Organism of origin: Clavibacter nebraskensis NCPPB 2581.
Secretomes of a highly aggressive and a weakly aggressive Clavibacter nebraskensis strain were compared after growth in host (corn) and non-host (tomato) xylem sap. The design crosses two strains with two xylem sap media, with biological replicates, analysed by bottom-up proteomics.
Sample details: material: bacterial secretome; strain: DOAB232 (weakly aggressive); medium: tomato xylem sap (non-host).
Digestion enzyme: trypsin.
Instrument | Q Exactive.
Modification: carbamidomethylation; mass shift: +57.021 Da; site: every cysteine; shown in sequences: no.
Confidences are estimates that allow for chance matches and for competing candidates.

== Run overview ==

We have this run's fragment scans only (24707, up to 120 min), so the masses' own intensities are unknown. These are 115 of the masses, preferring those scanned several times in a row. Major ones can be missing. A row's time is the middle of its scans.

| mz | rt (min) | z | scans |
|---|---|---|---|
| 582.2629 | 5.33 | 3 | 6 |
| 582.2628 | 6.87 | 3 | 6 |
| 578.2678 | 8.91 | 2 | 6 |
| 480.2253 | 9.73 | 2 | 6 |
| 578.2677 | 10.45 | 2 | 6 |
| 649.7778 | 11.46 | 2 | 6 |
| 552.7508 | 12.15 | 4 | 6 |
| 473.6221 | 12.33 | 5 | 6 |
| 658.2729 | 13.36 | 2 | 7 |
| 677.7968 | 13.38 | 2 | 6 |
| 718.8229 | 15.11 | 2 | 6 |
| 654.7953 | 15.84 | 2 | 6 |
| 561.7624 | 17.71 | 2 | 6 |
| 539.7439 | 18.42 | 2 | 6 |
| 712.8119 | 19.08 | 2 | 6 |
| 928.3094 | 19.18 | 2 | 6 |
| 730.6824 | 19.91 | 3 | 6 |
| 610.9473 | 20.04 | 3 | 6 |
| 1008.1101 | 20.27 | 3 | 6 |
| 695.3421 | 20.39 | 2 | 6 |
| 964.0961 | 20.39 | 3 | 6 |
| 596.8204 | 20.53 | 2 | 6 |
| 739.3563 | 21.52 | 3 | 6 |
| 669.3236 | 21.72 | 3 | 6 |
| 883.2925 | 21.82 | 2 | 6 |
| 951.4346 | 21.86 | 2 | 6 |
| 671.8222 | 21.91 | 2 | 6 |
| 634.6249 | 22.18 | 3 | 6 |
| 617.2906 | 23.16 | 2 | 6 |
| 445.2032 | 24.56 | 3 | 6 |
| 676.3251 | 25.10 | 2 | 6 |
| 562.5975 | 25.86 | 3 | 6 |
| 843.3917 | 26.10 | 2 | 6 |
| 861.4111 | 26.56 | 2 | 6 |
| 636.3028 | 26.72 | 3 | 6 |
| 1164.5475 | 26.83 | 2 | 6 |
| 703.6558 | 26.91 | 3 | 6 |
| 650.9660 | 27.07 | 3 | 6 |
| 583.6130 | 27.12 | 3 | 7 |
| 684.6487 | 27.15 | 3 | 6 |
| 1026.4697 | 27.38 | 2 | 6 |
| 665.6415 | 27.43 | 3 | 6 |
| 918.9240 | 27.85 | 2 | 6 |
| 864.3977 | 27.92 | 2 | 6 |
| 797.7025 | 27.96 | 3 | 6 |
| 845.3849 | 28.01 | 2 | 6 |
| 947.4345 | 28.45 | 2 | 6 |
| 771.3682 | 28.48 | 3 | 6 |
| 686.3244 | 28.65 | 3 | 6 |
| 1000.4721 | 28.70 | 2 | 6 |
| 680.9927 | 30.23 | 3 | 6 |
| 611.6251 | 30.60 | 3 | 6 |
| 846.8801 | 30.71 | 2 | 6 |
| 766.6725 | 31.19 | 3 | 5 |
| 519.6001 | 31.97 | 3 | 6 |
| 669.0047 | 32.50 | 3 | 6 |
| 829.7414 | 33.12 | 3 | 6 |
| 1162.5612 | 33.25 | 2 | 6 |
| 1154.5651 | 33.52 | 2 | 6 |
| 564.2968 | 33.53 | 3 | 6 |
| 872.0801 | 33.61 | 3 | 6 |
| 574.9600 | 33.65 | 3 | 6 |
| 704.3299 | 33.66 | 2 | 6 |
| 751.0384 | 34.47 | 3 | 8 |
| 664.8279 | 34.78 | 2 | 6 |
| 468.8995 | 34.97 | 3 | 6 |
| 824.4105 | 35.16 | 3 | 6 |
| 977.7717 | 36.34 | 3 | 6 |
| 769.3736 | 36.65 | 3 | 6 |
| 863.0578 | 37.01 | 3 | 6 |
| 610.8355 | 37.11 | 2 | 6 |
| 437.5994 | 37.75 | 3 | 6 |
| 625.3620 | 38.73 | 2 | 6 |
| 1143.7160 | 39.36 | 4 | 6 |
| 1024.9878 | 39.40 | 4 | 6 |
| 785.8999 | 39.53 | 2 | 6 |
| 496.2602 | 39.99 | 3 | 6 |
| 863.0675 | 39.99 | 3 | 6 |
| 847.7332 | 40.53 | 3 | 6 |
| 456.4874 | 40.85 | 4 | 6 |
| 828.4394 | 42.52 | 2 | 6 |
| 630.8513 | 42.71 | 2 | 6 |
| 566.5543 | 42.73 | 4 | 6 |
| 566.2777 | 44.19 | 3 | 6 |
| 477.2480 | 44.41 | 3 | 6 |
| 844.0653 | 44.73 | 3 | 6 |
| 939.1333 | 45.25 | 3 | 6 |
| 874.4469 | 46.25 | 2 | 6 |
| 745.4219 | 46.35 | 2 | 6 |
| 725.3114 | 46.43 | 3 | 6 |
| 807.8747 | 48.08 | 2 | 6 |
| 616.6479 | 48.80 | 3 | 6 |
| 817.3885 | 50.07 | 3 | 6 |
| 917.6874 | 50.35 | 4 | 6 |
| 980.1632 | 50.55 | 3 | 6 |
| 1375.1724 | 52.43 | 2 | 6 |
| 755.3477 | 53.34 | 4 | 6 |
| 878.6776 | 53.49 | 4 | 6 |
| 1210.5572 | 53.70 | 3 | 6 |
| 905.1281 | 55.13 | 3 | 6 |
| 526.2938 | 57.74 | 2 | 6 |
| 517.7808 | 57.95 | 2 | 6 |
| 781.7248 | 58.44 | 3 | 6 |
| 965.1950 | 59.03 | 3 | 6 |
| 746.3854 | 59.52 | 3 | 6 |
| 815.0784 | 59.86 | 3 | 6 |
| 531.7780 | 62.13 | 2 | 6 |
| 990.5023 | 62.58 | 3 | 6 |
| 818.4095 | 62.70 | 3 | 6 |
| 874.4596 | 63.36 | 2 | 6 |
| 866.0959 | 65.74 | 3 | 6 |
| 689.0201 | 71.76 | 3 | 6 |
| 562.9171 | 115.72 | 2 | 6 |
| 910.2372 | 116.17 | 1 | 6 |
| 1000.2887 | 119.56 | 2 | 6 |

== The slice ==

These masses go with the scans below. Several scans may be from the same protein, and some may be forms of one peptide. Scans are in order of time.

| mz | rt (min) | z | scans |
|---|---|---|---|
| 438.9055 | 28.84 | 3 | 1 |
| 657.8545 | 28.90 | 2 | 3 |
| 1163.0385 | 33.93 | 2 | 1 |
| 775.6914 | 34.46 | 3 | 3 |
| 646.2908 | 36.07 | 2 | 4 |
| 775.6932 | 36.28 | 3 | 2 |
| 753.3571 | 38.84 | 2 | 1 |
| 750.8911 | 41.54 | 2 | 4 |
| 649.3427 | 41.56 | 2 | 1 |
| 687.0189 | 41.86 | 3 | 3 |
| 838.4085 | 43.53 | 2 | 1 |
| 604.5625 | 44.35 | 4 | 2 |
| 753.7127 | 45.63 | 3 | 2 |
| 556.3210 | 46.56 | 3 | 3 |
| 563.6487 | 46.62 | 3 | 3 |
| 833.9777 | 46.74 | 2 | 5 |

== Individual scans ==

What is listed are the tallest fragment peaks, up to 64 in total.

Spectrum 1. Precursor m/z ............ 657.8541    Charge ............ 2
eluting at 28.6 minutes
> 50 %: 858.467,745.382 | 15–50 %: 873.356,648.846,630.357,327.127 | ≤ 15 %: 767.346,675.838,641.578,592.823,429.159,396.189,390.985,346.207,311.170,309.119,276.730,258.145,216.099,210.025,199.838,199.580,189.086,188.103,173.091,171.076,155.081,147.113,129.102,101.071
Ions assigned:
- 101.071: a1
- 129.102: y1-H2O
- 147.113: y1
- 188.103: a2
- 216.099: b2
- 258.145: y2-NH3
- 327.127: b3-NH3
- 346.207: y3
- 630.357: y6
- 648.846: parent-H2O++
- 745.382: y7
- 858.467: y8
ID: QSQLIDNAVAQK, 99%
From: Sugar ABC transporter, substrate-binding protein (CMN_00748, A0AAI9EIB1)

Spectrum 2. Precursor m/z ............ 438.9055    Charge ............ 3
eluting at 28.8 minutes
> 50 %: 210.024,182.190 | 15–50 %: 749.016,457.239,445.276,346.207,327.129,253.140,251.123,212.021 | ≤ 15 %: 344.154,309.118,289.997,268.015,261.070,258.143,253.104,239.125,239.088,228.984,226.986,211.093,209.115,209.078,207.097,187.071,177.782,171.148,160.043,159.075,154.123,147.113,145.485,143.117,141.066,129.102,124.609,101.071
Ions assigned:
- 101.071: a1
- 129.102: y1-H2O
- 147.113: y1
- 258.143: y2-NH3
- 327.129: b3-NH3
- 344.154: b3
- 346.207: y3
- 445.276: y4
- 457.239: b4
ID: QSQLIDNAVAQK, 90%
From: Sugar ABC transporter, substrate-binding protein (CMN_00748, A0AAI9EIB1)

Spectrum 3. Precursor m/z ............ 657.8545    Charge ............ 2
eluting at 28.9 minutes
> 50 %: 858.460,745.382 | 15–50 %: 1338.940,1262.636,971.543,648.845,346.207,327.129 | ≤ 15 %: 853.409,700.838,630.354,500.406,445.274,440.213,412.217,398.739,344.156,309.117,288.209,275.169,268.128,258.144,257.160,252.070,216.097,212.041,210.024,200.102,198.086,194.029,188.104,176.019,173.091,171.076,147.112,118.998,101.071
The same neutral mass as scan 2, in a different charge state and at about the same time. Shared peaks include scan 2's b3, y1, y3 and y4.
Ions assigned:
- 101.071: a1
- 147.112: y1
- 188.104: a2
- 198.086: b2-H2O
- 200.102: int(AQ)
- 216.097: b2
- 257.160: y2-H2O
- 258.144: y2-NH3
- 275.169: y2
- 327.129: b3-NH3
- 344.156: b3
- 346.207: y3
- 440.213: b4-NH3
- 445.274: y4
- 630.354: y6
- 648.845: parent-H2O++
- 745.382: y7
- 853.409: b8-NH3
- 858.460: y8
- 971.543: y9
ID: QSQLIDNAVAQK, 99%
From: Sugar ABC transporter, substrate-binding protein (CMN_00748, A0AAI9EIB1)

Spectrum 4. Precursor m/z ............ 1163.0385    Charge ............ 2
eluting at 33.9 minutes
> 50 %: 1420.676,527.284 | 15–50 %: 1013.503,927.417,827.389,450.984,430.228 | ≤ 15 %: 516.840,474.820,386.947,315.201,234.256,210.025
Ions assigned:
- 315.201: y3
- 430.228: y4
- 527.284: y5
- 827.389: y8
ID: AGAETAGGQYGATVTYNADPDPAK, 60%
From: Sugar ABC transporter, substrate-binding protein (CMN_00748, A0AAI9EIB1), if the peptide is right

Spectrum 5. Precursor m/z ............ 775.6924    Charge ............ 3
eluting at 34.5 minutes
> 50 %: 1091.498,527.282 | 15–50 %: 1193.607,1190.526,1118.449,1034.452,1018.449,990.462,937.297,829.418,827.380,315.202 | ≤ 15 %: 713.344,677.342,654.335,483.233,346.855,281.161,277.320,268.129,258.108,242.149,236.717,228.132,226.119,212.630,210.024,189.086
Ions assigned:
- 258.108: int(GAE)
- 315.202: y3
- 527.282: y5
- 713.344: y7
- 1034.452: b12
- 1091.498: y10
ID: AGAETAGGQYGATVTYNADPDPAK, 90%
From: Sugar ABC transporter, substrate-binding protein (CMN_00748, A0AAI9EIB1)

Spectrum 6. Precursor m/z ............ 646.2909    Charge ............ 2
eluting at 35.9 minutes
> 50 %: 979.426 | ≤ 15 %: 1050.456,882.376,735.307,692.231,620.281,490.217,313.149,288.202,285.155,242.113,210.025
Ions assigned:
- 242.113: b3
- 285.155: a4
- 288.202: y2
- 313.149: b4
- 490.217: y8++
- 620.281: y5
- 692.231: int(PFDCGD)
- 735.307: y6
- 882.376: y7
- 979.426: y8
- 1050.456: y9
ID: SGPAPFDCGDLR, 99%
From: Multidrug resistance protein MdtA-like C-terminal permuted SH3 domain-containing protein (CMN_01995, A0AAI8ZJ64)

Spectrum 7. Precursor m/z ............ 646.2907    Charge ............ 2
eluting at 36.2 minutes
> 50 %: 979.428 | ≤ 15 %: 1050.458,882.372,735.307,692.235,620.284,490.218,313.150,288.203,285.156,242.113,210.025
Same precursor as scan 6 and at about the same time. Shared peaks include that scan's b4, y2, y5, y6, y7, y8, y8++ and y9.
Ions assigned:
- 242.113: b3
- 285.156: a4
- 288.203: y2
- 313.150: b4
- 490.218: y8++
- 620.284: y5
- 692.235: int(PFDCGD)
- 735.307: y6
- 882.372: y7
- 979.428: y8
- 1050.458: y9
ID: SGPAPFDCGDLR, 99%
From: Multidrug resistance protein MdtA-like C-terminal permuted SH3 domain-containing protein (CMN_01995, A0AAI8ZJ64)

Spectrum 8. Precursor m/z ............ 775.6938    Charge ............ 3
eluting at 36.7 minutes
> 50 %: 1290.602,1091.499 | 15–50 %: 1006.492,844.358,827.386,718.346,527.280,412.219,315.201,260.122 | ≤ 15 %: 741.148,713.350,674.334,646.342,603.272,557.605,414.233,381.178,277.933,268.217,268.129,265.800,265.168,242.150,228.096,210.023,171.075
The same precursor as scan 5, but 2 min later. Shared peaks include that scan's y3, y5, y7 and y10.
Ions assigned:
- 315.201: y3
- 381.178: int(PDPA)
- 412.219: y4-H2O
- 527.280: y5
- 713.350: y7
- 827.386: y8
- 1091.499: y10
ID: AGAETAGGQYGATVTYNADPDPAK, 60%
From: Sugar ABC transporter, substrate-binding protein (CMN_00748, A0AAI9EIB1), if the peptide is right

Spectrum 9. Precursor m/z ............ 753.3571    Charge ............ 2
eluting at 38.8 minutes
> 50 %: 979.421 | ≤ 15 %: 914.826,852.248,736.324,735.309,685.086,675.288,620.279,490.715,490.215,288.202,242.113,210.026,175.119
Relative to scan 6, the neutral mass is about 214.13 Da heavier. Recurring here: scan 6's y2, y5, y6, y8 and y8++.
Ions assigned:
- 175.119: y1
- 242.113: int(SGP)
- 288.202: y2
- 490.215: y8++
- 620.279: y5
- 735.309: y6
- 979.421: y8
ID: ITSGPAPFDCGDLR, 90%
From: Multidrug resistance protein MdtA-like C-terminal permuted SH3 domain-containing protein (CMN_01995, A0AAI8ZJ64)

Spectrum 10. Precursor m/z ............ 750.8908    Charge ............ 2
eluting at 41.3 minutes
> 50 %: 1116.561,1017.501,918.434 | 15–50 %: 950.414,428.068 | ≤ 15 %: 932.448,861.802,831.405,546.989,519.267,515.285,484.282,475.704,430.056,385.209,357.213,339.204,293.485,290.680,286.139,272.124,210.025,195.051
Ions assigned:
- 272.124: b3
- 286.139: int(DGI)
- 357.213: a4
- 385.209: b4
- 484.282: b5
- 515.285: y5
- 831.405: y8
- 918.434: y9
- 1017.501: y10
- 1116.561: y11
ID: VDGIVVSMANPDGVK, 90%
From: Sugar ABC transporter, substrate-binding protein (CMN_00748, A0AAI9EIB1)

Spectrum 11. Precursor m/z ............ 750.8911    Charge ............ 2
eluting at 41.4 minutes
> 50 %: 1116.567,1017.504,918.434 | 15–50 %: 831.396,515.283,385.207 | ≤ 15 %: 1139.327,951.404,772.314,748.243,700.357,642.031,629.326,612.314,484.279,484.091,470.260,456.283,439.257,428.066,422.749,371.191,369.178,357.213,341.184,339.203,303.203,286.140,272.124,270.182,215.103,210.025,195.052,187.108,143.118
The same precursor as scan 10 and at about the same time. Shared peaks include scan 10's b3, b4, b5, y5, y8, y9, y10 and y11.
Ions assigned:
- 187.108: a2
- 215.103: b2
- 270.182: int(GIV)
- 272.124: b3
- 286.140: int(DGI)
- 303.203: y3
- 357.213: a4
- 369.178: int(PDGV)
- 385.207: b4
- 456.283: a5
- 484.279: b5
- 515.283: y5
- 629.326: y6
- 700.357: y7
- 831.396: y8
- 918.434: y9
- 1017.504: y10
- 1116.567: y11
ID: VDGIVVSMANPDGVK, 99%
From: Sugar ABC transporter, substrate-binding protein (CMN_00748, A0AAI9EIB1)

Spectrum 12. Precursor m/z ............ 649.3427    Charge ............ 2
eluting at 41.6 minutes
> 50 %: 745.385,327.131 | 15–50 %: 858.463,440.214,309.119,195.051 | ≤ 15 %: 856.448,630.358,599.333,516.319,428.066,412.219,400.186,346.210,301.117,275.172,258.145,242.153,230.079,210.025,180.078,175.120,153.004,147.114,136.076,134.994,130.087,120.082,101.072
Against scan 1, this peptide measures about 17.02 Da lighter. Recurring here: that scan's y1, y3, y6, y7 and y8.
Ions assigned:
- 101.072: Q immonium
- 130.087: y1-NH3
- 147.114: y1
- 230.079: int(DN)
- 258.145: y2-NH3
- 275.172: y2
- 301.117: int(DNA)
- 309.119: b3-H2O
- 327.131: b3
- 346.210: y3
- 400.186: int(DNAV)
- 412.219: a4
- 440.214: b4
- 516.319: y5
- 630.358: y6
- 745.385: y7
- 858.463: y8
ID: [Gln->pyro-Glu]-QSQLIDNAVAQK, 99%
From: Sugar ABC transporter, substrate-binding protein (CMN_00748, A0AAI9EIB1)

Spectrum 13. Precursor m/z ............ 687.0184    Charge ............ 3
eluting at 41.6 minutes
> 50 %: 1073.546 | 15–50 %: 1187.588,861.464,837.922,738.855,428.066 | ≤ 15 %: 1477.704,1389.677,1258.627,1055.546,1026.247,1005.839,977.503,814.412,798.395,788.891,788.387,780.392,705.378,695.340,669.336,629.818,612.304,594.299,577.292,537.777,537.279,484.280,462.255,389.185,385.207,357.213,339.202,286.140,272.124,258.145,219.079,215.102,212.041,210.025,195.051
Relative to scan 11, the neutral mass is about 558.27 Da heavier. Recurring here: scan 11's b2, b3, b4 and b5. Shifted by that mass: scan 11's y3 to 861.464 (y8 here), y5 to 1073.546 (y10 here), y6 to 1187.588 (y11 here), y7 to 1258.627 (y12 here), y8 to 1389.677 (y13 here).
Ions assigned:
- 215.102: b2
- 219.079: int(SM)
- 258.145: y2-H2O
- 272.124: b3
- 286.140: int(DGI)
- 357.213: y3-H2O
- 385.207: b4
- 389.185: int(VSMA)
- 462.255: y4
- 484.280: b5
- 537.279: y10++
- 594.299: y11++
- 629.818: y12++
- 695.340: y13++
- 705.378: y6
- 738.855: y14++
- 788.387: y15++
- 788.891: y15++ M+1
- 837.922: y16++
- 861.464: y8
- 1055.546: y10-H2O
- 1073.546: y10
- 1187.588: y11
- 1258.627: y12
- 1389.677: y13
ID: VDGIVVSMANPDGVKDSVEK, 99%
From: Sugar ABC transporter, substrate-binding protein (CMN_00748, A0AAI9EIB1)

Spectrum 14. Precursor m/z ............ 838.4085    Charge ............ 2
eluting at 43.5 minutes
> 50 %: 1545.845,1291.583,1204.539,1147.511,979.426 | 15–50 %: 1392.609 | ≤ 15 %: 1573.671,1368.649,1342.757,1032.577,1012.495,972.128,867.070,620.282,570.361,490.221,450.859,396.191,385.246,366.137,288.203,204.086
Against scan 9, the neutral mass is about 170.10 Da heavier. The peaks in common include that scan's y2, y5, y8 and y8++.
Ions assigned:
- 288.203: y2
- 385.246: b4
- 490.221: y8++
- 620.282: y5
- 979.426: y8
- 1147.511: y10
- 1204.539: y11
- 1291.583: y12
- 1392.609: y13
ID: VAITSGPAPFDCGDLR, 90%
From: Multidrug resistance protein MdtA-like C-terminal permuted SH3 domain-containing protein (CMN_01995, A0AAI8ZJ64)

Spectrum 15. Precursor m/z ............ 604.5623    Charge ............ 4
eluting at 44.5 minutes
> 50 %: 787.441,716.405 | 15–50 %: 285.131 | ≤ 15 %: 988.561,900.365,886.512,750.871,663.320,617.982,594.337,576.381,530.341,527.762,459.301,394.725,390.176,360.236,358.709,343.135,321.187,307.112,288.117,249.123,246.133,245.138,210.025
Ions assigned:
- 288.117: b3
- 321.187: y6-H2O++
- 358.709: y7++
- 360.236: y3
- 459.301: y4
- 530.341: y5
- 716.405: y7
- 787.441: y8
- 886.512: y9
ID: SAEFGALTHIGQSETVAGEAVGKR, 90%
From: Sugar ABC transporter, substrate-binding protein (CMN_00748, A0AAI9EIB1)

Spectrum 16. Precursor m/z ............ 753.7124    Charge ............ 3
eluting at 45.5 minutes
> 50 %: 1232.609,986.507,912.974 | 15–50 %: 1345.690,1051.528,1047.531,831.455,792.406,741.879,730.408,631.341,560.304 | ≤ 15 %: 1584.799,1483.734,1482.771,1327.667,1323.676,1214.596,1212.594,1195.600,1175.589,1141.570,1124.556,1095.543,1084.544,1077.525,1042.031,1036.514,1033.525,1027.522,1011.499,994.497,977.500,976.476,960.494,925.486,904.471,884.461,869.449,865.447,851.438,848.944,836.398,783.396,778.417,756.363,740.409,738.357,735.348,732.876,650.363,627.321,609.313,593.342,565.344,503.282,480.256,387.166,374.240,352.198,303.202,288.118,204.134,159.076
Relative to scan 15, the neutral mass is about 156.10 Da lighter. The peaks in common include that scan's b3. Shifted by that mass: that scan's y3 to 204.134 (y2 here), y4 to 303.202 (y3 here), y5 to 374.240 (y4 here), y7 to 560.304 (y6 here), y8 to 631.341 (y7 here).
Ions assigned:
- 159.076: b2
- 204.134: y2
- 288.118: b3
- 303.202: y3
- 352.198: int(LTH)
- 374.240: y4
- 503.282: y5
- 560.304: y6
- 631.341: y7
- 730.408: y8
- 732.876: y15-H2O++
- 741.879: y15++
- 756.363: b15-H2O++
- 783.396: y16-H2O++
- 792.406: y16++
- 831.455: y9
- 848.944: y17++
- 884.461: y18++
- 912.974: y19++
- 960.494: y10
- 977.500: y20-H2O++
- 986.507: y20++
- 1027.522: b10
- 1042.031: y21-H2O++
- 1047.531: y11
- 1084.544: b11
- 1175.589: y12
- 1212.594: b12
- 1214.596: y13-H2O
- 1232.609: y13
- 1345.690: y14
ID: SAEFGALTHIGQSETVAGEAVGK, 99%
From: Sugar ABC transporter, substrate-binding protein (CMN_00748, A0AAI9EIB1)

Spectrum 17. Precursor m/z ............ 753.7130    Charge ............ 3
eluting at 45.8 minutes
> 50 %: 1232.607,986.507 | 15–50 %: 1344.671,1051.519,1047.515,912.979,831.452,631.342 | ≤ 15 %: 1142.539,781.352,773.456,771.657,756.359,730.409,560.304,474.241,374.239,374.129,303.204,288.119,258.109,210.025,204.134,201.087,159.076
Same precursor as scan 16 and at about the same time. The peaks in common include that scan's y6, y7, y8, y9, y11, y13, y19++ and y20++.
Ions assigned:
- 159.076: b2
- 201.087: int(AE)
- 204.134: y2
- 258.109: int(AGE)
- 288.119: b3
- 303.204: y3
- 374.239: y4
- 560.304: y6
- 631.342: y7
- 730.409: y8
- 756.359: b15-H2O++
- 831.452: y9
- 912.979: y19++
- 986.507: y20++
- 1047.515: y11
- 1232.607: y13
ID: SAEFGALTHIGQSETVAGEAVGK, 99%
From: Sugar ABC transporter, substrate-binding protein (CMN_00748, A0AAI9EIB1)

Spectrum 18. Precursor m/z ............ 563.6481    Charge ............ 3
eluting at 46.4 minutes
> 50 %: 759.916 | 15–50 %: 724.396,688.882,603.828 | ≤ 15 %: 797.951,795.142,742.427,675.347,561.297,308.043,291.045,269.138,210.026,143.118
Ions assigned: nothing assigned
ID: unidentified

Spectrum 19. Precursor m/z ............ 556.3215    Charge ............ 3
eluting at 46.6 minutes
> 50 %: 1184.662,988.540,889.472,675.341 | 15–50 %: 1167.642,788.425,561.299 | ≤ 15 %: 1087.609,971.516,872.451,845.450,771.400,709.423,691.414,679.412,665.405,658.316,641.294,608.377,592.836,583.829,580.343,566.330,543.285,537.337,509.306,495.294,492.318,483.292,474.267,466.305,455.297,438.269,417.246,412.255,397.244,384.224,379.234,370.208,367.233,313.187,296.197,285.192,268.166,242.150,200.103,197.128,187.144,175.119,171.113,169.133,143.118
Ions assigned:
- 143.118: a2
- 169.133: int(PV-CO)
- 171.113: b2
- 175.119: y1
- 197.128: int(PV)
- 200.103: int(AAG)
- 242.150: b3
- 268.166: int(GIP)
- 285.192: a4
- 296.197: int(PVV)
- 313.187: b4
- 367.233: int(GIPV)
- 370.208: b5
- 397.244: int(PVVT)
- 417.246: y3
- 455.297: a6
- 474.267: y4
- 483.292: b6
- 543.285: y5-H2O
- 561.299: y5
- 580.343: b7
- 583.829: y11-H2O++
- 592.836: y11++
- 658.316: y6-NH3
- 675.341: y6
- 679.412: b8
- 771.400: y7-NH3
- 788.425: y7
- 872.451: y8-NH3
- 889.472: y8
- 971.516: y9-NH3
- 988.540: y9
- 1087.609: y10
- 1167.642: y11-NH3
- 1184.662: y11
ID: AVAAGIPVVTINSGIER, 99%
From: Sugar ABC transporter, substrate-binding protein (CMN_00748, A0AAI9EIB1)

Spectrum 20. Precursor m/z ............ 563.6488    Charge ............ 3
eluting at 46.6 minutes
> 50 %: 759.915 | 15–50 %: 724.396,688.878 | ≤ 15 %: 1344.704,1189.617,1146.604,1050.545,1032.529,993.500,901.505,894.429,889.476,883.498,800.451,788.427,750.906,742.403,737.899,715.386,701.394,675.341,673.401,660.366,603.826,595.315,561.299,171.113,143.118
Ions assigned: nothing assigned
ID: no peptide assigned

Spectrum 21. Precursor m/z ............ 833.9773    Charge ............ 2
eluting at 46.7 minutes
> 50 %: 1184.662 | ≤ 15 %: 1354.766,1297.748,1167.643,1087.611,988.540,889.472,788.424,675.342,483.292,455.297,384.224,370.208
The same neutral mass as scan 19, in a different charge state and at about the same time. Recurring here: scan 19's b5, b6, y6, y7, y8, y9, y10 and y11.
Ions assigned:
- 370.208: b5
- 455.297: a6
- 483.292: b6
- 675.342: y6
- 788.424: y7
- 889.472: y8
- 988.540: y9
- 1087.611: y10
- 1167.643: y11-NH3
- 1184.662: y11
- 1297.748: y12
- 1354.766: y13
ID: AVAAGIPVVTINSGIER, 99%
From: Sugar ABC transporter, substrate-binding protein (CMN_00748, A0AAI9EIB1)

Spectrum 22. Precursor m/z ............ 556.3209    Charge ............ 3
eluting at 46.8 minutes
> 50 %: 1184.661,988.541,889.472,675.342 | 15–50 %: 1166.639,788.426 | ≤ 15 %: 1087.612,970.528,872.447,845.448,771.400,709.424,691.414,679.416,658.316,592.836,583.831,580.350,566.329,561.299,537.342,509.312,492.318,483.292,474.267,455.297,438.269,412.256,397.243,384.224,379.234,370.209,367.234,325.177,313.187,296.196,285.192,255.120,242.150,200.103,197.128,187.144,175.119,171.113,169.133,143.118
The same neutral mass as scan 21, at another charge and at about the same time. Shared peaks include scan 21's b5, b6, y6, y7, y8, y9, y10 and y11.
Ions assigned:
- 143.118: a2
- 169.133: int(PV-CO)
- 171.113: b2
- 175.119: y1
- 197.128: int(PV)
- 200.103: int(AAG)
- 242.150: b3
- 285.192: a4
- 296.196: int(PVV)
- 313.187: b4
- 367.234: int(GIPV)
- 370.209: b5
- 397.243: int(PVVT)
- 455.297: a6
- 474.267: y4
- 483.292: b6
- 561.299: y5
- 580.350: b7
- 583.831: y11-H2O++
- 592.836: y11++
- 658.316: y6-NH3
- 675.342: y6
- 679.416: b8
- 771.400: y7-NH3
- 788.426: y7
- 872.447: y8-NH3
- 889.472: y8
- 970.528: y9-H2O
- 988.541: y9
- 1087.612: y10
- 1184.661: y11
ID: AVAAGIPVVTINSGIER, 99%
From: Sugar ABC transporter, substrate-binding protein (CMN_00748, A0AAI9EIB1)

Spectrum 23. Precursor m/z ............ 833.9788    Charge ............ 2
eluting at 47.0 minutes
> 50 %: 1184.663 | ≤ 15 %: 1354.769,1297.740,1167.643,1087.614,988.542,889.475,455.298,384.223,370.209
Same neutral mass as scan 19, in a different charge state and at about the same time. Recurring here: scan 19's b5, y8, y9, y10 and y11.
Ions assigned:
- 370.209: b5
- 889.475: y8
- 988.542: y9
- 1087.614: y10
- 1167.643: y11-NH3
- 1184.663: y11
- 1297.740: y12
- 1354.769: y13
ID: AVAAGIPVVTINSGIER, 90%
From: Sugar ABC transporter, substrate-binding protein (CMN_00748, A0AAI9EIB1)

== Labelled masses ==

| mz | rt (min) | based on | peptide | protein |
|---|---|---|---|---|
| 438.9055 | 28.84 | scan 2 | QSQLIDNAVAQK | Sugar ABC transporter, substrate-binding protein (A0AAI9EIB1) |
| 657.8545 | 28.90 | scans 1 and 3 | QSQLIDNAVAQK | Sugar ABC transporter, substrate-binding protein (A0AAI9EIB1) |
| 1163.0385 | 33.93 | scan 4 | AGAETAGGQYGATVTYNADPDPAK (uncertain) | Sugar ABC transporter, substrate-binding protein (A0AAI9EIB1), if the peptide is right |
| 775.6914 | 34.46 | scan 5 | AGAETAGGQYGATVTYNADPDPAK | Sugar ABC transporter, substrate-binding protein (A0AAI9EIB1) |
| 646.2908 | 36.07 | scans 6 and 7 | SGPAPFDCGDLR | Multidrug resistance protein MdtA-like C-terminal permuted SH3 domain-containing protein (A0AAI8ZJ64) |
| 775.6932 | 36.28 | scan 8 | AGAETAGGQYGATVTYNADPDPAK (uncertain) | Sugar ABC transporter, substrate-binding protein (A0AAI9EIB1), if the peptide is right |
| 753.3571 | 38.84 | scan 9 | ITSGPAPFDCGDLR | Multidrug resistance protein MdtA-like C-terminal permuted SH3 domain-containing protein (A0AAI8ZJ64) |
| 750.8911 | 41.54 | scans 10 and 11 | VDGIVVSMANPDGVK | Sugar ABC transporter, substrate-binding protein (A0AAI9EIB1) |
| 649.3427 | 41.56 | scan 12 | [Gln->pyro-Glu]-QSQLIDNAVAQK | Sugar ABC transporter, substrate-binding protein (A0AAI9EIB1) |
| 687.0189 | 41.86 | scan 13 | VDGIVVSMANPDGVKDSVEK | Sugar ABC transporter, substrate-binding protein (A0AAI9EIB1) |
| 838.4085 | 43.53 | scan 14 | VAITSGPAPFDCGDLR | Multidrug resistance protein MdtA-like C-terminal permuted SH3 domain-containing protein (A0AAI8ZJ64) |
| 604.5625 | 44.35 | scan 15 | SAEFGALTHIGQSETVAGEAVGKR | Sugar ABC transporter, substrate-binding protein (A0AAI9EIB1) |
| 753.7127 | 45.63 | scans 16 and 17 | SAEFGALTHIGQSETVAGEAVGK | Sugar ABC transporter, substrate-binding protein (A0AAI9EIB1) |
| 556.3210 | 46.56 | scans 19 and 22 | AVAAGIPVVTINSGIER | Sugar ABC transporter, substrate-binding protein (A0AAI9EIB1) |
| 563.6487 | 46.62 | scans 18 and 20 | unknown | - |
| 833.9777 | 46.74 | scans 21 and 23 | AVAAGIPVVTINSGIER | Sugar ABC transporter, substrate-binding protein (A0AAI9EIB1) |

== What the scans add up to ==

- Scans 1, 2, 3, 5, 10, 11, 12, 13, 15, 16, 17, 19, 21, 22 and 23: 7 peptides of Sugar ABC transporter, substrate-binding protein (CMN_00748, A0AAI9EIB1). These scans cover residues 62-158 of its 325 residues. Scans 4 and 8 may belong here too.
- Scans 6, 7, 9 and 14: 3 peptides of Multidrug resistance protein MdtA-like C-terminal permuted SH3 domain-containing protein (CMN_01995, A0AAI8ZJ64). These scans cover residues 187-202 of its 342 residues.